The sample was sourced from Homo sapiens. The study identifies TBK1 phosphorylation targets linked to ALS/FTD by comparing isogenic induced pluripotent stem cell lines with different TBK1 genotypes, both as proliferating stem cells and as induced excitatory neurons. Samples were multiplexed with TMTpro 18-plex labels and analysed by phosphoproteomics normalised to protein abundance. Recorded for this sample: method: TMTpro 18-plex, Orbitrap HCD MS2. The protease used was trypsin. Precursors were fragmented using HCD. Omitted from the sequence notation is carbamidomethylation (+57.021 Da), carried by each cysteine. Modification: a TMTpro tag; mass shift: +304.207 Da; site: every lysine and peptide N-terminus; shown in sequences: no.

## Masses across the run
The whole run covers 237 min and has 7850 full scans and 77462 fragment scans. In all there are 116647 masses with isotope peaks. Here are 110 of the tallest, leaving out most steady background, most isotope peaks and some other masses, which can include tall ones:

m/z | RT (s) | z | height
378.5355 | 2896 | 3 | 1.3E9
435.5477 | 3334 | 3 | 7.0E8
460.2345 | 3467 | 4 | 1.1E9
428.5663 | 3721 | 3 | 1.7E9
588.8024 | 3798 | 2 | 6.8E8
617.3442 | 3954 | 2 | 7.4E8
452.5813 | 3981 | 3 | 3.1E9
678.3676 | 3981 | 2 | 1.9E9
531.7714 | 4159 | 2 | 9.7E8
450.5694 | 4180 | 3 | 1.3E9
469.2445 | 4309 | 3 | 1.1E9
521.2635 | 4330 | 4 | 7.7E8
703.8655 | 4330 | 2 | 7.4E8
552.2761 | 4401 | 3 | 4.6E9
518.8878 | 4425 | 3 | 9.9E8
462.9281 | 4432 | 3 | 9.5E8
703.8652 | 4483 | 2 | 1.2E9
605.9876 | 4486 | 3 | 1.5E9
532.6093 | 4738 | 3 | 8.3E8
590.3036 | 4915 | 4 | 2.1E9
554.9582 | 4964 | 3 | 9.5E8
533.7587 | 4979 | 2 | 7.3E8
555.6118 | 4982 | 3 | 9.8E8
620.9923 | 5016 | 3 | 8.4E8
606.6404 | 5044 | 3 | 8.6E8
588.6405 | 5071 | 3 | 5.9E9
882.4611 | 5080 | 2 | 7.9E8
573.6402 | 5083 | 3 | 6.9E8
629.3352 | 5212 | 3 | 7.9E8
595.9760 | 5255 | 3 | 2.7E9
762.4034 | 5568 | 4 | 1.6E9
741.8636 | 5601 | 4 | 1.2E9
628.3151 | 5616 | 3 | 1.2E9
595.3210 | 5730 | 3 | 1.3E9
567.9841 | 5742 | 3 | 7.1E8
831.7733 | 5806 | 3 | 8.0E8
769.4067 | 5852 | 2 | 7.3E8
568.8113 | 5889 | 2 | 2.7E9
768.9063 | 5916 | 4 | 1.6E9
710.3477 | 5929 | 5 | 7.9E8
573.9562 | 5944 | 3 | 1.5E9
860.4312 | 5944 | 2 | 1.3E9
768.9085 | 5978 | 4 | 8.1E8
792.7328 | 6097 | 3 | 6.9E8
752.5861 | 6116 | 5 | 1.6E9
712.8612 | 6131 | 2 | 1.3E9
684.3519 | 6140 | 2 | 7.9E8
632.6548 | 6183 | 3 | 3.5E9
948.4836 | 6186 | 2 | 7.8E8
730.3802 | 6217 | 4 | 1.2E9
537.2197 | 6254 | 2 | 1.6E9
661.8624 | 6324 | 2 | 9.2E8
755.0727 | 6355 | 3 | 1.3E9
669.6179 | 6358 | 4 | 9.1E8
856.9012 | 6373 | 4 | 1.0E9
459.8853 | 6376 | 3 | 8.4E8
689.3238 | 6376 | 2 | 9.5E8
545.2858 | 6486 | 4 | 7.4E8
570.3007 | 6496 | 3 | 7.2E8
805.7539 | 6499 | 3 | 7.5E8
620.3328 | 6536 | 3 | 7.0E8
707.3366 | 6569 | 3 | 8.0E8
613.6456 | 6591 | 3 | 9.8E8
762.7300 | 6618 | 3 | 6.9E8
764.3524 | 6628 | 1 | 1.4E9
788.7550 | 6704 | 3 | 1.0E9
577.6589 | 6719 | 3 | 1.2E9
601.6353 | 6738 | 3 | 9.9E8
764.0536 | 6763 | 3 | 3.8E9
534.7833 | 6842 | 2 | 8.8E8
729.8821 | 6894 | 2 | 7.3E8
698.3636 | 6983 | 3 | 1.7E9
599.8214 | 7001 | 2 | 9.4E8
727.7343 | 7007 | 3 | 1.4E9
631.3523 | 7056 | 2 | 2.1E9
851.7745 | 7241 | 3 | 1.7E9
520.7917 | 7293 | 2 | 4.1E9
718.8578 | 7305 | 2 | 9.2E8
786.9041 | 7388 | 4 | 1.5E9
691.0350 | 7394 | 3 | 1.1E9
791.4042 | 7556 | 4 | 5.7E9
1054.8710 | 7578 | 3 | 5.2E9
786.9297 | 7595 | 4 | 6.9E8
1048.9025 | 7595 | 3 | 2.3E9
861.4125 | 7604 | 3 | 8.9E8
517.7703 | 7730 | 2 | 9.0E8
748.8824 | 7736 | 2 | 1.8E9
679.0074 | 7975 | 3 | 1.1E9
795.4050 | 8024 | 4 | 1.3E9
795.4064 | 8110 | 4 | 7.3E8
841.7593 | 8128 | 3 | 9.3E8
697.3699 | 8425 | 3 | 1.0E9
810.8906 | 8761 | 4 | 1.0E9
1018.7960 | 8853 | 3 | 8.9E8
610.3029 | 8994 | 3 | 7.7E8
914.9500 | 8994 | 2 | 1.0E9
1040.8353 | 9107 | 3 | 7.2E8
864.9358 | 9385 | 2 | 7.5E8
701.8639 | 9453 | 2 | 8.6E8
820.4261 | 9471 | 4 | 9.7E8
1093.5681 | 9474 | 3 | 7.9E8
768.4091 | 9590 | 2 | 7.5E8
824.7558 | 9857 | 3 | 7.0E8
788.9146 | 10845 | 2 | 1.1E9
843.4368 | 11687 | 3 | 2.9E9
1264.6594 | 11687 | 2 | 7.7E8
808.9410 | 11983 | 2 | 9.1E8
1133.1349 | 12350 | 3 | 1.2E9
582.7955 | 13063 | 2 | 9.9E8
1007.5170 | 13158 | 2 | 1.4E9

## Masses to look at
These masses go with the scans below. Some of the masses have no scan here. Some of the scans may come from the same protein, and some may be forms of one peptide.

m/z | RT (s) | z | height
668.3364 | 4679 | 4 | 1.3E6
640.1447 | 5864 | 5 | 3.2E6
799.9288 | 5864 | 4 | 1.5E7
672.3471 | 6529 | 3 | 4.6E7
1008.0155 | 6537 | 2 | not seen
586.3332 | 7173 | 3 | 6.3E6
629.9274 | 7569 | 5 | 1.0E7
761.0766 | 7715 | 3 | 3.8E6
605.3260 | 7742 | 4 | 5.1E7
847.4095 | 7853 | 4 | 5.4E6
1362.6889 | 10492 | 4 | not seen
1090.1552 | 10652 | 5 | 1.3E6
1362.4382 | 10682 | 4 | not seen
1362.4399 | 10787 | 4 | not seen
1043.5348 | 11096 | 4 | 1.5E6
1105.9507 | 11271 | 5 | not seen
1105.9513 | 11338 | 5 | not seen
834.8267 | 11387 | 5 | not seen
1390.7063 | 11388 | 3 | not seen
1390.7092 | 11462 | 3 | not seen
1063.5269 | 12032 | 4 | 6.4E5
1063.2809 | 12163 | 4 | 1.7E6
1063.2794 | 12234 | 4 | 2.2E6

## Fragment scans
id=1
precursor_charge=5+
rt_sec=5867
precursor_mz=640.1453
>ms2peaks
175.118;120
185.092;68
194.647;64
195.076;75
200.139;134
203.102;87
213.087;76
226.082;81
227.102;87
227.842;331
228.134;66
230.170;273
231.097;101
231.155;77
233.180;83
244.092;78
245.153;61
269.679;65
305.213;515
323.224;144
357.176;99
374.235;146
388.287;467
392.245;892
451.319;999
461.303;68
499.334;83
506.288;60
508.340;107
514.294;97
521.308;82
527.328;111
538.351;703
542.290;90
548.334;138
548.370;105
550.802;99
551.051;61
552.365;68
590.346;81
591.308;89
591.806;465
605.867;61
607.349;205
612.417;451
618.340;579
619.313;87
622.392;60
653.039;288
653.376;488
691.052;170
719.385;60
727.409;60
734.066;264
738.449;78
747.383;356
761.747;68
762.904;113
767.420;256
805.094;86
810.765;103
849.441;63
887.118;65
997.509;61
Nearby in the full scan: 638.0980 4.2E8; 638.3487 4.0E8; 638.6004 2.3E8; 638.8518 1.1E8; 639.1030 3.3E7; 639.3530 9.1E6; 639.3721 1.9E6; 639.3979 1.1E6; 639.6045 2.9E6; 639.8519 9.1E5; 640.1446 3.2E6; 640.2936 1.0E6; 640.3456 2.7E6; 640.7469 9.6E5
Assignments: 451.319 is y1 +K, 538.351 is y2 +S, 269.679 is y2(2+), 653.376 is y3 +D, 767.420 is y4 +N, 997.509 is y6 +TE, 392.245 is b1 +S, 618.340 is b3 +PE, 747.383 is b4 +E, 762.904 is b8(2+), 653.039 is b9(3+) +K, 691.052 is b10(3+) +N, 734.066 is b11(3+) +E, 810.765 is b13(3+) +TE, 887.118 is b15(3+) +ND, 461.303 is a2, 590.346 is a3, 719.385 is a4, 203.102 is internal-ET-CO, 213.087 is internal-ET-H2O, 226.082 is internal-NE-H2O, 227.102 is internal-PE, 231.097 is internal-ET, 244.092 is internal-NE, 548.334 is internal-KD, 305.213 is cleaved tag
Ranking:
1) SPEETEKDKNETENDSK (prob. 99%)
Protein: Nucleosome-remodeling factor subunit BPTF (BPTF, Q12830)

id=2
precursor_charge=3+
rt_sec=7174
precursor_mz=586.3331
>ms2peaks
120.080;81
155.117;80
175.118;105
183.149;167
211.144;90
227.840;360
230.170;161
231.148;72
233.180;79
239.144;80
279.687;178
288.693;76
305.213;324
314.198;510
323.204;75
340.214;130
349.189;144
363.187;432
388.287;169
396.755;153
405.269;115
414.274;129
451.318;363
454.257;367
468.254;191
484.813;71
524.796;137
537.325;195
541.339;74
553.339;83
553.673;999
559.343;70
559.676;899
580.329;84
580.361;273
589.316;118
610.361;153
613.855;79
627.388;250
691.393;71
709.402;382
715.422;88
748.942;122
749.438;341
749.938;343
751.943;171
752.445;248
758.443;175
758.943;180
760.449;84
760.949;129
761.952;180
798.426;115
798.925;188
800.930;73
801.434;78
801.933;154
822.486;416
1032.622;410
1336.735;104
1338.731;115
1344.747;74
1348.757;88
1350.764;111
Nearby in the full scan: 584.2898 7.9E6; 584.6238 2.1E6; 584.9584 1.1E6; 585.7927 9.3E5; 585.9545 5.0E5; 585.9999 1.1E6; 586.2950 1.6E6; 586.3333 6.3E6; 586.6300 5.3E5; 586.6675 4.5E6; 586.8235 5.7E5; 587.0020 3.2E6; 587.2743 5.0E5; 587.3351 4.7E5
Assignments: 451.318 is y1 +K, 580.361 is y2 +E, 709.402 is y3 +E, 822.486 is y4 +L, 1032.622 is y6 +PI, 279.687 is b2(2+) +PR, 363.187 is b3(2+) +S[+79.9663], 468.254 is b5(2+) +PI, 524.796 is b6(2+) +L, 589.316 is b7(2+) +E, 691.393 is y3-H2O, 541.339 is b2-NH3, 627.388 is b3-H3PO4, 314.198 is b3-H3PO4(2+), 553.673 is parent-H3PO4(3+), 580.329 is parent-H2O(3+), 305.213 is cleaved tag
Ranking:
1) PRS[+79.9663]PILEEK (prob. 99%)
Protein: Nucleosome-remodeling factor subunit BPTF (BPTF, Q12830)

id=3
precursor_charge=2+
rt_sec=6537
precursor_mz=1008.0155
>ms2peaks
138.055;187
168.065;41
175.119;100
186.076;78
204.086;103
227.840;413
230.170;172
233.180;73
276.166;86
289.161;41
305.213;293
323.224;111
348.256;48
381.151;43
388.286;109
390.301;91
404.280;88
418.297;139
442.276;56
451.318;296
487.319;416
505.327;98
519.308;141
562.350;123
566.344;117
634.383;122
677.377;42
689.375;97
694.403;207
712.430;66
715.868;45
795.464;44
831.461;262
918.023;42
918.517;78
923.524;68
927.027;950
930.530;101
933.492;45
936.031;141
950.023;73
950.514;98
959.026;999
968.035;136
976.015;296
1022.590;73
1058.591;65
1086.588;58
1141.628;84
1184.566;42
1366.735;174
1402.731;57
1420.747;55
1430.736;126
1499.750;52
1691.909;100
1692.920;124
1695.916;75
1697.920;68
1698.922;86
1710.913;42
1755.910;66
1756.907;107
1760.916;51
Assignments: 451.318 is y1 +K, 566.344 is y2 +D, 694.403 is y3 +Q, 831.461 is y4 +H, 930.530 is y5 +V, 1058.591 is y6 +Q, 1430.736 is y9 +PQM[+15.9949], 715.868 is y9(2+), 418.297 is b1 +L, 1184.566 is b7, 677.377 is y3-NH3, 1141.628 is y7-CH4SO, 1366.735 is y9-CH4SO, 1499.750 is y10-H3PO4, 487.319 is b2-H3PO4, 712.430 is b4-H3PO4, 1086.588 is b7-H3PO4, 390.301 is a1, 959.026 is parent-H3PO4(2+), 976.015 is parent-CH4SO(2+), 381.151 is internal-HQD, 305.213 is cleaved tag
Ranking:
1) LS[+79.9663]PQM[+15.9949]QVHQDK (prob. 99%)
Protein: Nucleosome-remodeling factor subunit BPTF (BPTF, Q12830)

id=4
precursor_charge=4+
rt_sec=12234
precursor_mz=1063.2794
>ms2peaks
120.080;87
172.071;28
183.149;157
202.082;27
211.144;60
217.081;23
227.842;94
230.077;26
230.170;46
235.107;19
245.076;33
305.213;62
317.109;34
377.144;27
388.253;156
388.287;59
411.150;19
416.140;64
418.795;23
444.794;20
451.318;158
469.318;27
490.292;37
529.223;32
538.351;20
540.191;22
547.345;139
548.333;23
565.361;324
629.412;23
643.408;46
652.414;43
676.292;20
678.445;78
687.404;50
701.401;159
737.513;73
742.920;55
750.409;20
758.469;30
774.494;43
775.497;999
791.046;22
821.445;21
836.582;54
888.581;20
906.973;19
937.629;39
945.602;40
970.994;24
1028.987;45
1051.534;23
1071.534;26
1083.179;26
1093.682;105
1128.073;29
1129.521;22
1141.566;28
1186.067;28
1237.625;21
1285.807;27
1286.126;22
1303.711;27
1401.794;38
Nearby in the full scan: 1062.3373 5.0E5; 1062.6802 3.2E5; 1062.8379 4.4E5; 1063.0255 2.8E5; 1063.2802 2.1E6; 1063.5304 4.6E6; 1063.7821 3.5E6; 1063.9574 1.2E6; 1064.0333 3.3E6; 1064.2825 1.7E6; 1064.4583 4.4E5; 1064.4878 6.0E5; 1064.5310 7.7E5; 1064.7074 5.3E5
Assignments: 451.318 is y1 +K, 565.361 is y2 +N, 678.445 is y3 +I, 775.497 is y4 +P, 388.253 is y4(2+), 888.581 is y5 +L, 444.794 is y5(2+), 945.602 is y6 +G, 1303.711 is y9 +DEN, 737.513 is b1 +K, 836.582 is b2 +V, 418.795 is b2(2+), 937.629 is b3 +T, 469.318 is b3(2+), 1401.794 is b7, 701.401 is b7(2+), 1028.987 is b12(2+), 1129.521 is b14(2+) +SN, 1186.067 is b15(2+) +L, 548.333 is y2-NH3, 758.469 is y4-NH3, 1093.682 is b5-H3PO4, 547.345 is b5-H3PO4(2+), 652.414 is b7-H3PO4(2+), 742.920 is b8-H3PO4(2+), 1237.625 is b17-H3PO4(2+), 172.071 is internal-NG, 183.149 is internal-PI-CO, 202.082 is internal-SN, 211.144 is internal-PI, 217.081 is internal-SE, 230.077 is internal-ND, 245.076 is internal-DE, 317.109 is internal-SND, 377.144 is internal-NDF, 416.140 is internal-DENG, 120.080 is imm. F, 305.213 is cleaved tag
Ranking:
1) KVTSS[+79.9663]PIT[+79.9663]SEEESNLSNDFIDENGLPINK (prob. 65%)
2) KVTS[+79.9663]SPIT[+79.9663]SEEESNLSNDFIDENGLPINK (prob. 15%)
3) KVTSS[+79.9663]PITS[+79.9663]EEESNLSNDFIDENGLPINK (prob. 15%)
The peaks do not settle the modification site.
Protein: Nucleosome-remodeling factor subunit BPTF (BPTF, Q12830)

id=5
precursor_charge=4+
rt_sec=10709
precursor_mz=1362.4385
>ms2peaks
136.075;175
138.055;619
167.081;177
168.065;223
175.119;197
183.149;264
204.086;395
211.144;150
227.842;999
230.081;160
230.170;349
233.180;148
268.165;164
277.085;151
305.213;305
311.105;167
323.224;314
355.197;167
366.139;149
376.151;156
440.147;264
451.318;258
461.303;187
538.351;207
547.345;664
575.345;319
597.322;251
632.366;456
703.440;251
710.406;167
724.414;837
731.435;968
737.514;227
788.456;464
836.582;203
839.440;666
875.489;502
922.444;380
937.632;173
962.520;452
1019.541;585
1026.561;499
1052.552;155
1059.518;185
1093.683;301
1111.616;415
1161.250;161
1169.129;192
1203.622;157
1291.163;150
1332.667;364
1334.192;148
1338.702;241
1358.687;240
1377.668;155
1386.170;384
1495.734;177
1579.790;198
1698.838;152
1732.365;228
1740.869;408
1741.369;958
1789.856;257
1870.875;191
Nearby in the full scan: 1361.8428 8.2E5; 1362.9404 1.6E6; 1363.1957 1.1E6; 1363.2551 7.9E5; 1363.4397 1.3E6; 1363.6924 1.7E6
Assignments: 451.318 is y1 +K, 538.351 is y2 +S, 724.414 is y4 +GE, 839.440 is y5 +N[+0.9840], 1052.552 is y7 +NV, 1026.561 is y13(2+), 1111.616 is y15(2+) +GL, 737.514 is b1 +K, 836.582 is b2 +V, 937.632 is b3 +T, 1377.668 is b19(2+), 1338.702 is y19-NH3(2+), 1093.683 is b5-H3PO4, 547.345 is b5-H3PO4(2+), 875.489 is b11-H3PO4(2+), 268.165 is internal-GLP, 305.213 is cleaved tag
Ranking:
1) KVTS[+79.9663]SPITSEEESNLSNDFIDENGLPINKNENVN[+0.9840]GESK (prob. 90%)
Protein: Nucleosome-remodeling factor subunit BPTF (BPTF, Q12830)

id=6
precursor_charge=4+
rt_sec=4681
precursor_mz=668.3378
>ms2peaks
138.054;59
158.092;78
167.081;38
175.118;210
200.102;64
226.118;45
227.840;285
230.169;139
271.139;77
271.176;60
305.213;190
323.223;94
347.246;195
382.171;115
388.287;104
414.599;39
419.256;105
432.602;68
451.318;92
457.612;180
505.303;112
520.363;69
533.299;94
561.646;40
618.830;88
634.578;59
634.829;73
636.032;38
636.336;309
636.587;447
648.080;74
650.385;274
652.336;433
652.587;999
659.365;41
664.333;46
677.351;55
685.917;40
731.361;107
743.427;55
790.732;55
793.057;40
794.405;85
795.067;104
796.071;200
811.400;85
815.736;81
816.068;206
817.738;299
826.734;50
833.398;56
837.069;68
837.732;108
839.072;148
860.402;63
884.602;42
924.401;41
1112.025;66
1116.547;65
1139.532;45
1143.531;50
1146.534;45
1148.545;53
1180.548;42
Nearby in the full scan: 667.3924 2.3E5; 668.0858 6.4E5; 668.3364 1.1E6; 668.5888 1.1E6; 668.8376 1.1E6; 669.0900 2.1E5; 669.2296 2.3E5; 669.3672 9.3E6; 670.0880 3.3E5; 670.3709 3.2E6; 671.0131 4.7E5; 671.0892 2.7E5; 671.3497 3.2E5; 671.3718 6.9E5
Assignments: 451.318 is y1 +K, 520.363 is y3(2+) +KR, 347.246 is y3(3+), 414.599 is y5(3+) +SD, 685.917 is y6(2+) +E, 457.612 is y6(3+), 743.427 is y7(2+) +D, 664.333 is y11(3+), 419.256 is b1 +N, 533.299 is b2 +N, 924.401 is b5 +M[+15.9949]DE, 731.361 is b4-CH4SO, 860.402 is b5-CH4SO, 505.303 is a2, 652.336 is a3, 305.213 is cleaved tag
Ranking:
1) NNM[+15.9949]DENM[+15.9949]DESDKRK (prob. 99%)
Protein: Nucleosome-remodeling factor subunit BPTF (BPTF, Q12830)

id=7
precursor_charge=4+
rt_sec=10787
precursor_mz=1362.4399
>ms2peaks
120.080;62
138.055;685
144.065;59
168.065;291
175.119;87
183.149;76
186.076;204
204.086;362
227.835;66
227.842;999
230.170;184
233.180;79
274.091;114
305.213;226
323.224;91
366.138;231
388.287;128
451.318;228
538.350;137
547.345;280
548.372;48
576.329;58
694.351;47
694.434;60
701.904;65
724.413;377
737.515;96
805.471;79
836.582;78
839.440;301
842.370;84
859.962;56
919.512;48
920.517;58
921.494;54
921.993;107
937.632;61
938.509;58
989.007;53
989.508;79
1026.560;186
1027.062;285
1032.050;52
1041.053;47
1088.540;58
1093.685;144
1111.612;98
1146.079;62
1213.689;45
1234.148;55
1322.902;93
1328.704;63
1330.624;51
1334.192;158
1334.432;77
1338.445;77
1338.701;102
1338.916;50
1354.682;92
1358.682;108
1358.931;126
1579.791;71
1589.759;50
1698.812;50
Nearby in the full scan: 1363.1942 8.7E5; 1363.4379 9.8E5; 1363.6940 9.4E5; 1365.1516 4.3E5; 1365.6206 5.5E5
Same precursor as scan 5. Recurring here: that scan's b2, b3, y1, y2, y4, y5, y13(2+) and y15(2+).
Assignments: 451.318 is y1 +K, 538.350 is y2 +S, 724.413 is y4 +GE, 839.440 is y5 +N[+0.9840], 938.509 is y6 +V, 921.494 is y11(2+), 1026.560 is y13(2+) +PI, 1111.612 is y15(2+) +GL, 737.515 is b1 +K, 836.582 is b2 +V, 937.632 is b3 +T, 859.962 is b10(2+), 989.007 is b12(2+) +EE, 1146.079 is b15(2+) +SNL, 1338.701 is y19-NH3(2+), 1093.685 is b5-H3PO4, 547.345 is b5-H3PO4(2+), 120.080 is imm. F, 305.213 is cleaved tag, 921.993 is y11(2+) iso1, 989.508 is b12(2+) iso1, 1027.062 is y13(2+) iso1
Ranking:
1) KVTS[+79.9663]SPITSEEESNLSNDFIDENGLPINKNENVN[+0.9840]GESK (prob. 90%)
Protein: Nucleosome-remodeling factor subunit BPTF (BPTF, Q12830)

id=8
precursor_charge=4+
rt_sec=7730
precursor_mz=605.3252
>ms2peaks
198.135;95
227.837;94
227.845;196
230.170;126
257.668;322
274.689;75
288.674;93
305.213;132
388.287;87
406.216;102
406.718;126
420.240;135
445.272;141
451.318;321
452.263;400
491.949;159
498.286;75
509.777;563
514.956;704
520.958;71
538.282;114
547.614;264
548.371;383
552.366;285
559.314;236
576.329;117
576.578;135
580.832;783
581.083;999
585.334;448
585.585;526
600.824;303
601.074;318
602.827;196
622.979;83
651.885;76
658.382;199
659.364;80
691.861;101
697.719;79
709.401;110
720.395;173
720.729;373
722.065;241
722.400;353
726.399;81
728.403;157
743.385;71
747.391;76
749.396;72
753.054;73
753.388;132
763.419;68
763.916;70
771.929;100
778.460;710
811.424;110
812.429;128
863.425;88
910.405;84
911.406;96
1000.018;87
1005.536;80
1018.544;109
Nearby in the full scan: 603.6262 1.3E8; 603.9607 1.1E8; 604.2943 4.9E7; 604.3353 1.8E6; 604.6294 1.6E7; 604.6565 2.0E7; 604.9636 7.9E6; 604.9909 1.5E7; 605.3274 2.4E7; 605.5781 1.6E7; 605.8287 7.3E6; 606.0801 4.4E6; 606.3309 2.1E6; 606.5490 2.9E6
Assignments: 451.318 is y1 +K, 552.366 is y2 +T, 778.460 is y4 +PE, 420.240 is b1 +D, 288.674 is b2(2+) +R, 452.263 is b5(2+) +VLD, 1018.544 is b6 +D, 509.777 is b6(2+), 559.314 is b7(2+) +V, 602.827 is b8(2+) +S, 659.364 is b9(2+) +I, 491.949 is b10(3+) +R, 547.614 is b11(3+) +S[+79.9663], 622.979 is b13(3+) +PE, 651.885 is y9-H3PO4(2+), 709.401 is y10-H3PO4(2+), 658.382 is b3-NH3, 771.929 is b11-H3PO4(2+), 580.832 is parent-H3PO4(4+), 600.824 is parent-H2O(4+), 601.074 is parent-NH3(4+), 305.213 is cleaved tag, 581.083 is parent-H3PO4(4+) iso1
Ranking:
1) DRVLDDVSIRS[+79.9663]PETK (prob. 98%)
Protein: Nucleosome-remodeling factor subunit BPTF (BPTF, Q12830)

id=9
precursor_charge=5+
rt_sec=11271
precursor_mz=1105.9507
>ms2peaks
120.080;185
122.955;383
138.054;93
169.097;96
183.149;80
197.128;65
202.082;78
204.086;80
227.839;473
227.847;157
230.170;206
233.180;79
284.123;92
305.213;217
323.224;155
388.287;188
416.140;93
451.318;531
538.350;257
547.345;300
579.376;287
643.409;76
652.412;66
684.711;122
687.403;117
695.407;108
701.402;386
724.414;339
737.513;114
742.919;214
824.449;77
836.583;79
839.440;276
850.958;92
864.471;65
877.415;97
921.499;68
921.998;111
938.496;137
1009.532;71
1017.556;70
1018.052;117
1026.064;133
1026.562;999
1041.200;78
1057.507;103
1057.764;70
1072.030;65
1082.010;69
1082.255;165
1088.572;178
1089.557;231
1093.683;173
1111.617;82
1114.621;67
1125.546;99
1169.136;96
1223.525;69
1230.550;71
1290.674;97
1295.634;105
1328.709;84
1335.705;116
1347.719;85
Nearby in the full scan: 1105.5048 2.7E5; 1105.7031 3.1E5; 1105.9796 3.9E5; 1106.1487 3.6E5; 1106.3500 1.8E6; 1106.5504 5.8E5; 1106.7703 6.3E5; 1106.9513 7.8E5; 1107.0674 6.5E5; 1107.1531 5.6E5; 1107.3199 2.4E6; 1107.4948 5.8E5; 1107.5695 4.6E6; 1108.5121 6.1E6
Compared with scan 7, this peptide measures about 78.99 Da heavier. Recurring here: that scan's b1, b2, y1, y2 and y4.
Assignments: 451.318 is y1 +K, 538.350 is y2 +S, 724.414 is y4 +GE, 1026.064 is y13(2+), 737.513 is b1 +K, 836.583 is b2 +V, 701.402 is b7(2+), 1017.556 is y13-NH3(2+), 1093.683 is b5-H3PO4, 547.345 is b5-H3PO4(2+), 652.412 is b7-H3PO4(2+), 742.919 is b8-H3PO4(2+), 850.958 is b10-H3PO4(2+), 416.140 is internal-DENG, 120.080 is imm. F, 305.213 is cleaved tag, 1018.052 is y13-NH3(2+) iso1
Ranking:
1) KVTSS[+79.9663]PIT[+79.9663]SEEESNLSNDFIDENGLPINKNENVNGESK (prob. 55%)
2) KVTS[+79.9663]SPIT[+79.9663]SEEESNLSNDFIDENGLPINKNENVNGESK (prob. 10%)
3) KVTSS[+79.9663]PITS[+79.9663]EEESNLSNDFIDENGLPINKNENVNGESK (prob. 10%)
The peaks do not settle the modification site.
Protein: Nucleosome-remodeling factor subunit BPTF (BPTF, Q12830), if the peptide is right

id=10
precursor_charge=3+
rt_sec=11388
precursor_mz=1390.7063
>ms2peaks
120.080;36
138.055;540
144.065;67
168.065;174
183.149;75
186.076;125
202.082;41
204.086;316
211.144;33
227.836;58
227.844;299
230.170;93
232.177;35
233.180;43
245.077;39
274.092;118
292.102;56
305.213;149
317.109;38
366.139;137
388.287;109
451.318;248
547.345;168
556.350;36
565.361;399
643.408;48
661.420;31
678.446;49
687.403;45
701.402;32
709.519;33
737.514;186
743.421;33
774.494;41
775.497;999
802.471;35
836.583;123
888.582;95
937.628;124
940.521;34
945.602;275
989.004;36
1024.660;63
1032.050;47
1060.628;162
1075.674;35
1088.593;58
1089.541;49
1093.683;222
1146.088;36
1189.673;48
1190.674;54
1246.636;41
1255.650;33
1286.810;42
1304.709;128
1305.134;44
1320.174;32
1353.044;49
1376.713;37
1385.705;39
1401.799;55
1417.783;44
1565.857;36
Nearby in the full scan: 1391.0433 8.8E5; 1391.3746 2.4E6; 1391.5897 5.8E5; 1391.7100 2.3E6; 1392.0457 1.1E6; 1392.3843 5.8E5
Compared with scan 5, this peptide measures about 1276.63 Da lighter. The peaks in common include that scan's b1, b2, b3 and y1.
Assignments: 451.318 is y1 +K, 565.361 is y2 +N, 678.446 is y3 +I, 775.497 is y4 +P, 888.582 is y5 +L, 945.602 is y6 +G, 737.514 is b1 +K, 836.583 is b2 +V, 937.628 is b3 +T, 1024.660 is b4 +S, 1401.799 is b7 +S[+79.9663]PI, 701.402 is b7(2+), 989.004 is b12(2+), 1089.541 is b14(2+) +SN, 1146.088 is b15(2+) +L, 661.420 is y3-NH3, 1093.683 is b5-H3PO4, 547.345 is b5-H3PO4(2+), 709.519 is a1, 183.149 is internal-PI-CO, 202.082 is internal-SN, 211.144 is internal-PI, 245.077 is internal-DE, 317.109 is internal-SND, 120.080 is imm. F, 305.213 is cleaved tag
Ranking:
1) KVTSS[+79.9663]PITSEEESNLSNDFIDENGLPINK (prob. 90%)
Protein: Nucleosome-remodeling factor subunit BPTF (BPTF, Q12830)

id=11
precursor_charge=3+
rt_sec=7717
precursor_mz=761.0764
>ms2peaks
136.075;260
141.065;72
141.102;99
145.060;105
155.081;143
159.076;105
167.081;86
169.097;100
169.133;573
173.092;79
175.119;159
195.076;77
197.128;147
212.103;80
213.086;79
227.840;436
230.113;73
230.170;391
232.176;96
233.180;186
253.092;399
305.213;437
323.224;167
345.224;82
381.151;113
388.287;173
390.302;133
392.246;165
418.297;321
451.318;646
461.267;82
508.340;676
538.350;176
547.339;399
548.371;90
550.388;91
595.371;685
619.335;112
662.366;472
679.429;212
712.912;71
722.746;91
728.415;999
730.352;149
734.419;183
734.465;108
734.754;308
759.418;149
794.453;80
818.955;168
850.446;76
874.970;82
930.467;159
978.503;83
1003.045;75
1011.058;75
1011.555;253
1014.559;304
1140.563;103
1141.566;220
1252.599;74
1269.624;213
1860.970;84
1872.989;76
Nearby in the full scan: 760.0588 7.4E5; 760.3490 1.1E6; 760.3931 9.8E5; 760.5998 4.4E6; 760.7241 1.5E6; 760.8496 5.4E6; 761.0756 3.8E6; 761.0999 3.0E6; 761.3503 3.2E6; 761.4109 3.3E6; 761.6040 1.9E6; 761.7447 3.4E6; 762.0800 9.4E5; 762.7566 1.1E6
Assignments: 451.318 is y1 +K, 550.388 is y2 +V, 679.429 is y3 +E, 794.453 is y4 +D, 418.297 is b1 +I, 547.339 is b2 +E, 759.418 is b4 +PD, 712.912 is y7-H3PO4(2+), 818.955 is y9-H3PO4(2+), 390.302 is a1, 728.415 is parent-H3PO4(3+), 305.213 is cleaved tag
Ranking:
1) IEPDS[+79.9663]EKDEVK (prob. 99%)
Protein: Nucleosome-remodeling factor subunit BPTF (BPTF, Q12830)

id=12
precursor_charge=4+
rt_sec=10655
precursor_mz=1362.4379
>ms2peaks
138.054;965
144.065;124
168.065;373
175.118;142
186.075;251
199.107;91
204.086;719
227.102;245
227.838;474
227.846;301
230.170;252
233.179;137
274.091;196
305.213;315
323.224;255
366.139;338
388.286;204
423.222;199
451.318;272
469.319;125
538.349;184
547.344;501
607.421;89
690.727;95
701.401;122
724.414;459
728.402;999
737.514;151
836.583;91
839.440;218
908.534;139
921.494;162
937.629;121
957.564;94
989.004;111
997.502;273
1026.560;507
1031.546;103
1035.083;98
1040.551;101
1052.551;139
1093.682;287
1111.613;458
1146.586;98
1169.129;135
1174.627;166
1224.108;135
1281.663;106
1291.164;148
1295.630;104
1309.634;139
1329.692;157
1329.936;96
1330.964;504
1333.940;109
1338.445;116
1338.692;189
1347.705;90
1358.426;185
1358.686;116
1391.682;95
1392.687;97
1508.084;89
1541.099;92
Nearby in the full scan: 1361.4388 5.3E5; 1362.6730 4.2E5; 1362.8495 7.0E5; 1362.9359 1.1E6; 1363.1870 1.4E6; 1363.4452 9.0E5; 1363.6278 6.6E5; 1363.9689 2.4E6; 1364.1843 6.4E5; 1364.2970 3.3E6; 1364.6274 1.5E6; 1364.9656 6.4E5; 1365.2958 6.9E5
The same precursor as scan 5. A modification may sit on another residue here, which would move the fragments between the two sites. Shared peaks include that scan's b3, y1, y2, y4, y5, y7, y13(2+) and y15(2+).
Assignments: 451.318 is y1 +K, 538.349 is y2 +S, 724.414 is y4 +GE, 839.440 is y5 +N[+0.9840], 1052.551 is y7 +NV, 1295.630 is y9 +NE, 921.494 is y11(2+) +NK, 1026.560 is y13(2+) +PI, 1111.613 is y15(2+) +GL, 737.514 is b1 +K, 836.583 is b2 +V, 937.629 is b3 +T, 469.319 is b3(2+), 989.004 is b12(2+), 1281.663 is y18-H2O(2+), 1338.692 is y19-NH3(2+), 1093.682 is b5-H2O, 547.344 is b5-H2O(2+), 1040.551 is b14-H3PO4(2+), 305.213 is cleaved tag
Ranking:
1) KVTSSPIT[+79.9663]SEEESNLSNDFIDENGLPINKNENVN[+0.9840]GESK (prob. 90%)
Protein: Nucleosome-remodeling factor subunit BPTF (BPTF, Q12830)

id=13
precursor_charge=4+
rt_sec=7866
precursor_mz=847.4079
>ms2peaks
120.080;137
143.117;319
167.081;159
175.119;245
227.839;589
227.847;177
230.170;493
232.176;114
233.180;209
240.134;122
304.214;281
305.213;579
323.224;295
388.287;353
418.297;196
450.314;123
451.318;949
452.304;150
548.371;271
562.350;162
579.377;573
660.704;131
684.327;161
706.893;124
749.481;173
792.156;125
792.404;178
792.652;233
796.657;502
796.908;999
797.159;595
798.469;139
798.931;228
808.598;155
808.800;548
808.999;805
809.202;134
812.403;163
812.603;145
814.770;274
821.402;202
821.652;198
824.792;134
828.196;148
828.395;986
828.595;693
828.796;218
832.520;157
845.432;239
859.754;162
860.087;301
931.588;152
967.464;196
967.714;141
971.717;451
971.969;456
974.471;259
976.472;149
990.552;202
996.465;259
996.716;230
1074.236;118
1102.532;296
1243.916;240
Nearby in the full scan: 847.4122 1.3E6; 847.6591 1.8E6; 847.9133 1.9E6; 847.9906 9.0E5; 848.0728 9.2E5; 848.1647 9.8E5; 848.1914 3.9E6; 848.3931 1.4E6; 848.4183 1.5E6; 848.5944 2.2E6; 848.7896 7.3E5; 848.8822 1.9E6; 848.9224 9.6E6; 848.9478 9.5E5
Assignments: nothing assigned
Ranking: none found

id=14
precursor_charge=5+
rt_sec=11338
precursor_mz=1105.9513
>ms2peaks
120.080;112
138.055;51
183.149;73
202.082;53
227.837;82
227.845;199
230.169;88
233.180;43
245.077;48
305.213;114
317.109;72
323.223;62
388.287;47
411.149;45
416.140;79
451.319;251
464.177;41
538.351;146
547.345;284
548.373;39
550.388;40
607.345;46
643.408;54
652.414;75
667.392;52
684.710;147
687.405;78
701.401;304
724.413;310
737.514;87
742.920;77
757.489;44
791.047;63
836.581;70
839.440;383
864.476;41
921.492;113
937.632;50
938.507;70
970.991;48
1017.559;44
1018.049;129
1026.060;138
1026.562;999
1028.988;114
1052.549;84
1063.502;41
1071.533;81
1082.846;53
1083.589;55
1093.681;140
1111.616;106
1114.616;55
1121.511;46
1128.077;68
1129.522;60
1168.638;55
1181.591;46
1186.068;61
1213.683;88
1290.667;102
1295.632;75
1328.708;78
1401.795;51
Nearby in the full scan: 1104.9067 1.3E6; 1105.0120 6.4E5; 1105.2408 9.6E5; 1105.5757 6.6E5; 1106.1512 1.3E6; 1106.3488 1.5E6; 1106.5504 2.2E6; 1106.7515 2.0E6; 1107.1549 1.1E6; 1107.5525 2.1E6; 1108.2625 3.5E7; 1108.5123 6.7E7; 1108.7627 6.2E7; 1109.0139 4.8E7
Against scan 7, the neutral mass is about 78.99 Da heavier. Shared peaks include that scan's b1, b2, b3, y1, y2 and y4.
Assignments: 451.319 is y1 +K, 538.351 is y2 +S, 667.392 is y3 +E, 724.413 is y4 +G, 1026.060 is y13(2+), 737.514 is b1 +K, 836.581 is b2 +V, 937.632 is b3 +T, 1401.795 is b7, 701.401 is b7(2+), 1028.988 is b12(2+), 1129.522 is b14(2+) +SN, 1186.068 is b15(2+) +L, 1017.559 is y13-NH3(2+), 1093.681 is b5-H3PO4, 547.345 is b5-H3PO4(2+), 652.414 is b7-H3PO4(2+), 742.920 is b8-H3PO4(2+), 1063.502 is b13-H2O(2+), 317.109 is internal-SND, 416.140 is internal-DENG, 464.177 is internal-SNDF, 757.489 is internal-PINK, 120.080 is imm. F, 305.213 is cleaved tag
Ranking:
1) KVTSS[+79.9663]PIT[+79.9663]SEEESNLSNDFIDENGLPINKNENVNGESK (prob. 50%)
2) KVTSS[+79.9663]PITS[+79.9663]EEESNLSNDFIDENGLPINKNENVNGESK (prob. 20%)
3) KVTS[+79.9663]SPIT[+79.9663]SEEESNLSNDFIDENGLPINKNENVNGESK (prob. 10%)
The peaks do not settle the modification site.
Protein: Nucleosome-remodeling factor subunit BPTF (BPTF, Q12830), if the peptide is right

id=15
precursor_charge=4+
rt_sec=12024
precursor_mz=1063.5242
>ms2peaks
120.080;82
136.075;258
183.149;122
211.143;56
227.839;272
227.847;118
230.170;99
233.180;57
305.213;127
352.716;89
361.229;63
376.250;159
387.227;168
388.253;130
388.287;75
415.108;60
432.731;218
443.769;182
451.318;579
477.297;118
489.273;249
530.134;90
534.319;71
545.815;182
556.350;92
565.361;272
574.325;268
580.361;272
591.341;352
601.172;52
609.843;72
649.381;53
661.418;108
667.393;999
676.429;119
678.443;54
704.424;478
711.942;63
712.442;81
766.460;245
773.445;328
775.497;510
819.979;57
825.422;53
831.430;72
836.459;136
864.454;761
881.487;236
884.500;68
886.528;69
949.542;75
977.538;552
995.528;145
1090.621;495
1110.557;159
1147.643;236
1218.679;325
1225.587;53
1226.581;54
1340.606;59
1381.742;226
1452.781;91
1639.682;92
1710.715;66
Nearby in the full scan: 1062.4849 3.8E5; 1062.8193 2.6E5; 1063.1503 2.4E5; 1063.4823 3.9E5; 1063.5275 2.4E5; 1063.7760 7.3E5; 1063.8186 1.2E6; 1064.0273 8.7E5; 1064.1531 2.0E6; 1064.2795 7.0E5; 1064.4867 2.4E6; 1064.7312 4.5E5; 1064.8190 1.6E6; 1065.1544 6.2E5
Compared with scan 10, the neutral mass is about 80.97 Da heavier. Recurring here: that scan's y1, y2, y3 and y4.
Assignments: 451.318 is y1 +K, 565.361 is y2 +N, 678.443 is y3 +I, 775.497 is y4 +P, 388.253 is y4(2+), 556.350 is b5(2+), 661.418 is b7(2+) +PI, 711.942 is b8(2+) +T, 819.979 is b10(2+) +SE, 884.500 is b11(2+) +E, 831.430 is y12-H2O(2+), 120.080 is imm. F, 305.213 is cleaved tag, 712.442 is b8(2+) iso1
Ranking:
1) KVTSSPITSEEES[+79.9663]NLS[+79.9663]NDFIDEN[+0.9840]GLPINK (prob. 50%)
2) KVTSSPITSEEES[+79.9663]N[+0.9840]LS[+79.9663]NDFIDENGLPINK (prob. 15%)
3) KVTSSPITSEEES[+79.9663]NLS[+79.9663]N[+0.9840]DFIDENGLPINK (prob. 15%)
Protein: Nucleosome-remodeling factor subunit BPTF (BPTF, Q12830)

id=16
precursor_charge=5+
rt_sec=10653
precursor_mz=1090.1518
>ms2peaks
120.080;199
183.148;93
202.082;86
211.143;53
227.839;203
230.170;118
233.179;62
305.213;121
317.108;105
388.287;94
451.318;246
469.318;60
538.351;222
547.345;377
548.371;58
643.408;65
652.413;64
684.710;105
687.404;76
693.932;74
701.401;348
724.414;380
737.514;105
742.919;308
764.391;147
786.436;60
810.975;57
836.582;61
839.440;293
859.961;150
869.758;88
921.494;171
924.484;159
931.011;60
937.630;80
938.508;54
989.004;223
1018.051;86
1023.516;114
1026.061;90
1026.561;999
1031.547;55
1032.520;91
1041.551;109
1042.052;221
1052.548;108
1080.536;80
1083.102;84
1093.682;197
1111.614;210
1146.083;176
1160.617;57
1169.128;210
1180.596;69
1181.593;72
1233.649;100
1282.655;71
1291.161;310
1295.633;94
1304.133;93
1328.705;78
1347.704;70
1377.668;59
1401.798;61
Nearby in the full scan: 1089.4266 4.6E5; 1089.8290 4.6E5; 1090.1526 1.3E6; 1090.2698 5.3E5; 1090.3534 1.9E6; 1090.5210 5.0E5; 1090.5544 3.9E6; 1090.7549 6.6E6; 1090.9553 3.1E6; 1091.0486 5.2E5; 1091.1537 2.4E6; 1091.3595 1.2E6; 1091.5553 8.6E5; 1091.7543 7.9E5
Same neutral mass as scan 12, in a different charge state and at about the same time. A modification may sit on another residue here, which would move the fragments between the two sites. Shared peaks include that scan's y2, y4, y5, y7, y9, y11(2+), y13(2+) and y15(2+).
Assignments: 451.318 is y1 +K, 538.351 is y2 +S, 724.414 is y4 +GE, 839.440 is y5 +N[+0.9840], 938.508 is y6 +V, 1052.548 is y7 +N, 1181.593 is y8 +E, 1295.633 is y9 +N, 921.494 is y11(2+) +NK, 1026.561 is y13(2+) +PI, 684.710 is y13(3+), 1083.102 is y14(2+) +L, 1111.614 is y15(2+) +G, 737.514 is b1 +K, 836.582 is b2 +V, 937.630 is b3 +T, 469.318 is b3(2+), 1401.798 is b7, 701.401 is b7(2+), 859.961 is b10(2+) +TSE, 924.484 is b11(2+) +E, 989.004 is b12(2+) +E, 1032.520 is b13(2+) +S, 1146.083 is b15(2+) +NL, 1304.133 is b18(2+) +SND, 1377.668 is b19(2+) +F, 1018.051 is y13-NH3(2+), 1093.682 is b5-H3PO4, 547.345 is b5-H3PO4(2+), 652.413 is b7-H3PO4(2+), 742.919 is b8-H2O(2+), 786.436 is b9-H2O(2+), 810.975 is b10-H3PO4(2+), 1023.516 is b13-H2O(2+), 1080.536 is b14-H2O(2+), 1180.596 is b16-H2O(2+), 183.148 is internal-PI-CO, 202.082 is internal-SN, 211.143 is internal-PI, 317.108 is internal-SND, 120.080 is imm. F, 305.213 is cleaved tag
Ranking:
1) KVTSS[+79.9663]PITSEEESNLSNDFIDENGLPINKNENVN[+0.9840]GESK (prob. 90%)
Protein: Nucleosome-remodeling factor subunit BPTF (BPTF, Q12830)

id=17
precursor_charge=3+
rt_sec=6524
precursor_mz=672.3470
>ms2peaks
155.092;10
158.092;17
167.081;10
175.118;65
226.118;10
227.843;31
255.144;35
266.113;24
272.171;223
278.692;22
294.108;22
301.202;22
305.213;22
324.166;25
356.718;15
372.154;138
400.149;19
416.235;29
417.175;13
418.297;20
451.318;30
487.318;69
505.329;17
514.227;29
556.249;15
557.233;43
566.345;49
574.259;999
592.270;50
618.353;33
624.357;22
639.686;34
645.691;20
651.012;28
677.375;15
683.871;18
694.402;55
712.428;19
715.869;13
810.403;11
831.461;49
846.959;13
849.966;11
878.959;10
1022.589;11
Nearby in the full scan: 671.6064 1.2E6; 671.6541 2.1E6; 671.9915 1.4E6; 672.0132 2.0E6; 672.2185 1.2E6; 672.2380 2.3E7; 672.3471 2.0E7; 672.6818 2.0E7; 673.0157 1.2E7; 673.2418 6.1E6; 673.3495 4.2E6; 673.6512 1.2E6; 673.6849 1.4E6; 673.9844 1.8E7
The same neutral mass as scan 3, at another charge and at about the same time. Shared peaks include scan 3's b1, y1, y2, y3, y4 and y9(2+).
Assignments: 451.318 is y1 +K, 566.345 is y2 +D, 694.402 is y3 +Q, 831.461 is y4 +H, 416.235 is y4(2+), 715.869 is y9(2+), 418.297 is b1 +L, 810.403 is b4 +S[+79.9663]PQ, 677.375 is y3-NH3, 683.871 is y9-CH4SO(2+), 487.318 is b2-H3PO4, 712.428 is b4-H3PO4, 639.686 is parent-H3PO4(3+), 651.012 is parent-CH4SO(3+), 305.213 is cleaved tag
Ranking:
1) LS[+79.9663]PQM[+15.9949]QVHQDK (prob. 99%)
Protein: Nucleosome-remodeling factor subunit BPTF (BPTF, Q12830)

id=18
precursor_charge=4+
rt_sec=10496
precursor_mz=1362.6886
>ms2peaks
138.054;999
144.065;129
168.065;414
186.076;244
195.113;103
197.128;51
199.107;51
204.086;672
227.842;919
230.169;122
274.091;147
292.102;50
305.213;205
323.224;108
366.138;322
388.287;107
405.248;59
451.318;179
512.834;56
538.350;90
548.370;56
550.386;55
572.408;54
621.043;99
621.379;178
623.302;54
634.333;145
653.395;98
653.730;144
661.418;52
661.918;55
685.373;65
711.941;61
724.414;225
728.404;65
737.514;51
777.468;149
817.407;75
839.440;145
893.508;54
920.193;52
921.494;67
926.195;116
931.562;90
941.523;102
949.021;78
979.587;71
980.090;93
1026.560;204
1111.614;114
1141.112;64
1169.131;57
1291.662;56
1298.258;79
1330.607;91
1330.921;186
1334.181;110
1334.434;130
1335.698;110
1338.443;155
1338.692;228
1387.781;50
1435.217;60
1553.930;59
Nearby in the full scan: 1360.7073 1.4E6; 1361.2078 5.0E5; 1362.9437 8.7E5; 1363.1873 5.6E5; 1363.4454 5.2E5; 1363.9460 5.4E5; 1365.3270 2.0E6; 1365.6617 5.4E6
Assignments: 451.318 is y1 +K, 538.350 is y2 +S, 724.414 is y4 +GE, 839.440 is y5 +N[+0.9840], 921.494 is y11(2+), 1026.560 is y13(2+) +PI, 1111.614 is y15(2+) +GL, 737.514 is b1 +K, 512.834 is b4(2+) +VTS, 661.418 is b7(2+) +SPI, 711.941 is b8(2+) +T, 949.021 is b12(2+), 1338.692 is y19-NH3(2+), 305.213 is cleaved tag, 661.918 is b7(2+) iso1
Ranking:
1) KVTSSPITSEEESNLS[+79.9663]NDFIDENGLPINKNENVN[+0.9840]GESK picked at isotope +1 (prob. 90%)
Protein: Nucleosome-remodeling factor subunit BPTF (BPTF, Q12830)

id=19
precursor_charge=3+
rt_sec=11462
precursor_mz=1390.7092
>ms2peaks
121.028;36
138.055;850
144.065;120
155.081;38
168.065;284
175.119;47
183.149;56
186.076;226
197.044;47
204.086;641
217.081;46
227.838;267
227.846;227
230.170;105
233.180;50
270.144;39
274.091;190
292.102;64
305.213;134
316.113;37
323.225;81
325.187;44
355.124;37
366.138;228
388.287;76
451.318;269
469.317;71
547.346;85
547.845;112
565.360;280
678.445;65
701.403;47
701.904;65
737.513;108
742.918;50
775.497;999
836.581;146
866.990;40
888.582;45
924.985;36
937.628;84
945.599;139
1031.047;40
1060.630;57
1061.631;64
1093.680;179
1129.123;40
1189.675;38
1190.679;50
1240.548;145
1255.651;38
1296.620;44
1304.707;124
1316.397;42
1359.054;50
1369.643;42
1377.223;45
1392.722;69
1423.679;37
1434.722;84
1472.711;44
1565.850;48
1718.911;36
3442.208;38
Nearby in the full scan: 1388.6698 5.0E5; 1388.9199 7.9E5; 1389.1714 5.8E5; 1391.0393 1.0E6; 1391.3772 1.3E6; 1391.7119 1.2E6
The same precursor as scan 10. Recurring here: that scan's b3, b7(2+), y1, y2, y3, y4, y5 and y6.
Assignments: 451.318 is y1 +K, 565.360 is y2 +N, 678.445 is y3 +I, 775.497 is y4 +P, 888.582 is y5 +L, 945.599 is y6 +G, 737.513 is b1 +K, 836.581 is b2 +V, 937.628 is b3 +T, 469.317 is b3(2+), 701.403 is b7(2+), 1718.911 is b10 +TSE, 1093.680 is b5-H3PO4, 547.346 is b5-H3PO4(2+), 742.918 is b8-H2O(2+), 325.187 is internal-PIN, 305.213 is cleaved tag, 547.845 is b5-H3PO4(2+) iso1, 701.904 is b7(2+) iso1
Ranking:
1) KVTSS[+79.9663]PITSEEESNLSNDFIDENGLPINK (prob. 70%)
2) KVTS[+79.9663]SPITSEEESNLSNDFIDENGLPINK (prob. 15%)
The peaks do not settle the modification site.
Protein: Nucleosome-remodeling factor subunit BPTF (BPTF, Q12830)

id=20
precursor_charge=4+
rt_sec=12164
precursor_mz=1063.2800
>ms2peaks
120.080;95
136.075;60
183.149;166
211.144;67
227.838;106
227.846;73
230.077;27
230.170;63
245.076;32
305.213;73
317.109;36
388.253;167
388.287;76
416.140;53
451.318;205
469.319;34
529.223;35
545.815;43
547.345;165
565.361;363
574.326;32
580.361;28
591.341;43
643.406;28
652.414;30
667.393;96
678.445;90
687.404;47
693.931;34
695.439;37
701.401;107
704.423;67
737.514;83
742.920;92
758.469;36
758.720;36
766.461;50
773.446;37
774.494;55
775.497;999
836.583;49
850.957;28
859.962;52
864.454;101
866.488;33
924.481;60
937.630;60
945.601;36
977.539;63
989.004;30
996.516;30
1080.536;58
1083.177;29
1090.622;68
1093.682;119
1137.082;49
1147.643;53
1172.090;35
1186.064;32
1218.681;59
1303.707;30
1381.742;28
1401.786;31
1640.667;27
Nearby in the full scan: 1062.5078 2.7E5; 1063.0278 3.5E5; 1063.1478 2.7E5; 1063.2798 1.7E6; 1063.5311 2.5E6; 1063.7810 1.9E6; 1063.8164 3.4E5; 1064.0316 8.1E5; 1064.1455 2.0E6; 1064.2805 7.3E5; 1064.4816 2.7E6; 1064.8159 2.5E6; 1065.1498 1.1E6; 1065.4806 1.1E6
Relative to scan 10, the neutral mass is about 79.99 Da heavier. Shared peaks include scan 10's b7, b7(2+), b12(2+), y1, y2, y3, y4 and y6. Shifted by that mass, divided by the ion's charge: scan 10's b15(2+) to 1186.064.
Assignments: 451.318 is y1 +K, 565.361 is y2 +N, 678.445 is y3 +I, 775.497 is y4 +P, 388.253 is y4(2+), 945.601 is y6 +GL, 1303.707 is y9 +DEN, 737.514 is b1 +K, 836.583 is b2 +V, 937.630 is b3 +T, 469.319 is b3(2+), 1401.786 is b7, 701.401 is b7(2+), 859.962 is b10(2+) +TSE, 924.481 is b11(2+) +E, 989.004 is b12(2+) +E, 1186.064 is b15(2+) +S[+79.9663]NL, 758.469 is y4-NH3, 1093.682 is b5-H3PO4, 547.345 is b5-H3PO4(2+), 652.414 is b7-H3PO4(2+), 742.920 is b8-H2O(2+), 850.957 is b10-H2O(2+), 1080.536 is b14-H3PO4(2+), 1137.082 is b15-H3PO4(2+), 183.149 is internal-PI-CO, 211.144 is internal-PI, 230.077 is internal-ND, 245.076 is internal-DE, 317.109 is internal-SND, 416.140 is internal-DENG, 120.080 is imm. F, 305.213 is cleaved tag
Ranking:
1) KVTSS[+79.9663]PITSEEES[+79.9663]NLSNDFIDENGLPINK (prob. 60%)
2) KVTSS[+79.9663]PIT[+79.9663]SEEESNLSNDFIDENGLPINK (prob. 15%)
3) KVTS[+79.9663]SPITSEEES[+79.9663]NLSNDFIDENGLPINK (prob. 15%)
The peaks do not settle the modification site.
Protein: Nucleosome-remodeling factor subunit BPTF (BPTF, Q12830)

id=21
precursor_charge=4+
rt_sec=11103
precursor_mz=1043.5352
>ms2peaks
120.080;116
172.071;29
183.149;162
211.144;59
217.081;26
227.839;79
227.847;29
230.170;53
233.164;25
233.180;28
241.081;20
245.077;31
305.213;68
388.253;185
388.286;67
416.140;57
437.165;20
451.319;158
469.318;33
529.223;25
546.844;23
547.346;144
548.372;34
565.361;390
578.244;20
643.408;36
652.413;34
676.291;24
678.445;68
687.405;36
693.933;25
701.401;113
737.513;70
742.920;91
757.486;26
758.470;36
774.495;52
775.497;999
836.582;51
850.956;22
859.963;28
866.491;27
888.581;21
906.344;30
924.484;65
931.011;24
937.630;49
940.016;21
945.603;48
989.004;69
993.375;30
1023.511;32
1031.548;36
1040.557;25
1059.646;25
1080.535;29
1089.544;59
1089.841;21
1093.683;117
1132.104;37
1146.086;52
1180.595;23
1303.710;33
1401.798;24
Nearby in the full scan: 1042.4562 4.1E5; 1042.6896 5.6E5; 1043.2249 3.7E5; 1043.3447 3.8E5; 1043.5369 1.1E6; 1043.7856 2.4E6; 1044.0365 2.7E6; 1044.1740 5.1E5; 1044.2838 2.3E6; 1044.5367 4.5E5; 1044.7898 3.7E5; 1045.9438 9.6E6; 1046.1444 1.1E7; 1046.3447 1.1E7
Assignments: 451.319 is y1 +K, 565.361 is y2 +N, 678.445 is y3 +I, 775.497 is y4 +P, 388.253 is y4(2+), 888.581 is y5 +L, 945.603 is y6 +G, 1059.646 is y7 +N, 1303.710 is y9 +DE, 737.513 is b1 +K, 836.582 is b2 +V, 937.630 is b3 +T, 469.318 is b3(2+), 1401.798 is b7, 701.401 is b7(2+), 859.963 is b10(2+) +TSE, 924.484 is b11(2+) +E, 989.004 is b12(2+) +E, 1089.544 is b14(2+) +SN, 1146.086 is b15(2+) +L, 757.486 is y4-H2O, 758.470 is y4-NH3, 1093.683 is b5-H3PO4, 547.346 is b5-H3PO4(2+), 652.413 is b7-H3PO4(2+), 742.920 is b8-H2O(2+), 850.956 is b10-H2O(2+), 940.016 is b12-H3PO4(2+), 1023.511 is b13-H2O(2+), 1040.557 is b14-H3PO4(2+), 1080.535 is b14-H2O(2+), 1180.595 is b16-H2O(2+), 172.071 is internal-NG, 183.149 is internal-PI-CO, 211.144 is internal-PI, 217.081 is internal-SE, 245.077 is internal-DE, 416.140 is internal-DENG, 120.080 is imm. F, 305.213 is cleaved tag
Ranking:
1) KVTSS[+79.9663]PITSEEESNLSNDFIDENGLPINK picked at isotope +1 (prob. 45%)
2) KVTSS[+79.9663]PITSEEESNLSN[+0.9840]DFIDENGLPINK (prob. 40%)
3) KVTS[+79.9663]SPITSEEESNLSNDFIDENGLPINK picked at isotope +1 (prob. 10%)
Protein: Nucleosome-remodeling factor subunit BPTF (BPTF, Q12830)

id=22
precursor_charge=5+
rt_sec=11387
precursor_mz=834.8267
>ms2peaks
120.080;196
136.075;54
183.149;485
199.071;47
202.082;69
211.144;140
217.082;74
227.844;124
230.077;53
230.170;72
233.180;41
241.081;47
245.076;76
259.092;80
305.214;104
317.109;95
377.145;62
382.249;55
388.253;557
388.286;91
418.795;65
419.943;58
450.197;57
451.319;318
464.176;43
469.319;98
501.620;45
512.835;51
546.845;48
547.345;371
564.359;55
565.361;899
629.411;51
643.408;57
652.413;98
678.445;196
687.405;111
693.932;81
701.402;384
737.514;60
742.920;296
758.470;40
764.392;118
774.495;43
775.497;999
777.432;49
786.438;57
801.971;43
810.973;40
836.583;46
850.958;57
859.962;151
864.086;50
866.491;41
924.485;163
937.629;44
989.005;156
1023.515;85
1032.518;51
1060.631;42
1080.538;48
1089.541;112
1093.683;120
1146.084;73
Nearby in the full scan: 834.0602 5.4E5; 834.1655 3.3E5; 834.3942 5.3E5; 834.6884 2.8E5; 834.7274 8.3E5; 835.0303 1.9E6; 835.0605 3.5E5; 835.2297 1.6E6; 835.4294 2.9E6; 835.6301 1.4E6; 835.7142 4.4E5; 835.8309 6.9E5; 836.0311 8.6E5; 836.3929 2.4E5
Same neutral mass as scan 10, at another charge and at about the same time. Recurring here: that scan's b7(2+), b12(2+), b14(2+), b15(2+), y1, y2, y3 and y4.
Assignments: 451.319 is y1 +K, 565.361 is y2 +N, 678.445 is y3 +I, 775.497 is y4 +P, 388.253 is y4(2+), 737.514 is b1 +K, 836.583 is b2 +V, 418.795 is b2(2+), 937.629 is b3 +T, 469.319 is b3(2+), 512.835 is b4(2+) +S, 701.402 is b7(2+) +S[+79.9663]PI, 859.962 is b10(2+) +TSE, 924.485 is b11(2+) +E, 989.005 is b12(2+) +E, 1032.518 is b13(2+) +S, 1089.541 is b14(2+) +N, 1146.084 is b15(2+) +L, 758.470 is y4-NH3, 1093.683 is b5-H3PO4, 547.345 is b5-H3PO4(2+), 652.413 is b7-H3PO4(2+), 742.920 is b8-H2O(2+), 786.438 is b9-H2O(2+), 810.973 is b10-H3PO4(2+), 850.958 is b10-H2O(2+), 1023.515 is b13-H2O(2+), 1080.538 is b14-H2O(2+), 183.149 is internal-PI-CO, 199.071 is internal-SE-H2O, 202.082 is internal-SN, 211.144 is internal-PI, 217.082 is internal-SE, 230.077 is internal-ND, 241.081 is internal-EE-H2O, 245.076 is internal-DE, 259.092 is internal-EE, 317.109 is internal-SND, 377.145 is internal-NDF, 464.176 is internal-SNDF, 120.080 is imm. F, 305.214 is cleaved tag
Ranking:
1) KVTSS[+79.9663]PITSEEESNLSNDFIDENGLPINK (prob. 85%)
2) KVTS[+79.9663]SPITSEEESNLSNDFIDENGLPINK (prob. 5%)
The peaks do not settle the modification site.
Protein: Nucleosome-remodeling factor subunit BPTF (BPTF, Q12830)

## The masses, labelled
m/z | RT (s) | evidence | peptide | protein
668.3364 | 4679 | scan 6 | NNM[+15.9949]DENM[+15.9949]DESDKRK | BPTF
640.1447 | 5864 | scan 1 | SPEETEKDKNETENDSK | BPTF
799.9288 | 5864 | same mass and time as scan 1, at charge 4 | SPEETEKDKNETENDSK | BPTF
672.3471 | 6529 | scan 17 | LS[+79.9663]PQM[+15.9949]QVHQDK | BPTF
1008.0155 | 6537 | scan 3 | LS[+79.9663]PQM[+15.9949]QVHQDK | BPTF
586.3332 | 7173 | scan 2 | PRS[+79.9663]PILEEK | BPTF
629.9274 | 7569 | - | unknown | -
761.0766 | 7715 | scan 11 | IEPDS[+79.9663]EKDEVK | BPTF
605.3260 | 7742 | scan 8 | DRVLDDVSIRS[+79.9663]PETK | BPTF
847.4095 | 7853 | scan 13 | unknown | -
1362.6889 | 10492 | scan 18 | KVTSSPITSEEESNLS[+79.9663]NDFIDENGLPINKNENVN[+0.9840]GESK picked at isotope +1 | BPTF
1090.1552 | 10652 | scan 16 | KVTSS[+79.9663]PITSEEESNLSNDFIDENGLPINKNENVN[+0.9840]GESK | BPTF
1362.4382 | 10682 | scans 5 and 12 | KVTS[+79.9663]SPITSEEESNLSNDFIDENGLPINKNENVN[+0.9840]GESK | BPTF
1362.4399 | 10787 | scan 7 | KVTS[+79.9663]SPITSEEESNLSNDFIDENGLPINKNENVN[+0.9840]GESK | BPTF
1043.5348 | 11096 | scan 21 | KVTSS[+79.9663]PITSEEESNLSNDFIDENGLPINK picked at isotope +1 (modification uncertain) | BPTF
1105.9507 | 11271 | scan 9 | KVTSS[+79.9663]PIT[+79.9663]SEEESNLSNDFIDENGLPINKNENVNGESK (uncertain) | BPTF, if the peptide is right
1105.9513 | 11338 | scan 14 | KVTSS[+79.9663]PIT[+79.9663]SEEESNLSNDFIDENGLPINKNENVNGESK (uncertain) | BPTF, if the peptide is right
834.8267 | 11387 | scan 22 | KVTSS[+79.9663]PITSEEESNLSNDFIDENGLPINK (site uncertain) | BPTF
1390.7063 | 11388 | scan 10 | KVTSS[+79.9663]PITSEEESNLSNDFIDENGLPINK | BPTF
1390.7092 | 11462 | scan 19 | KVTSS[+79.9663]PITSEEESNLSNDFIDENGLPINK (site uncertain) | BPTF
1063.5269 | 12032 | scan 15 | KVTSSPITSEEES[+79.9663]NLS[+79.9663]NDFIDEN[+0.9840]GLPINK (uncertain) | BPTF
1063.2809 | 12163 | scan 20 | KVTSS[+79.9663]PITSEEES[+79.9663]NLSNDFIDENGLPINK (site uncertain) | BPTF
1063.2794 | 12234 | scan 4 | KVTSS[+79.9663]PIT[+79.9663]SEEESNLSNDFIDENGLPINK (site uncertain) | BPTF

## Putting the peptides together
- Scans 1, 2, 3, 4, 5, 6, 7, 8, 10, 11, 12, 15, 16, 17, 18, 19, 20, 21 and 22: 8 peptides of Nucleosome-remodeling factor subunit BPTF (BPTF, Q12830). These scans cover residues 214-222, 572-588, 1066-1079, 1089-1099, 1290-1304, 1669-1706 and 2369-2379 of its 3046 residues. Scans 9 and 14 may belong here too.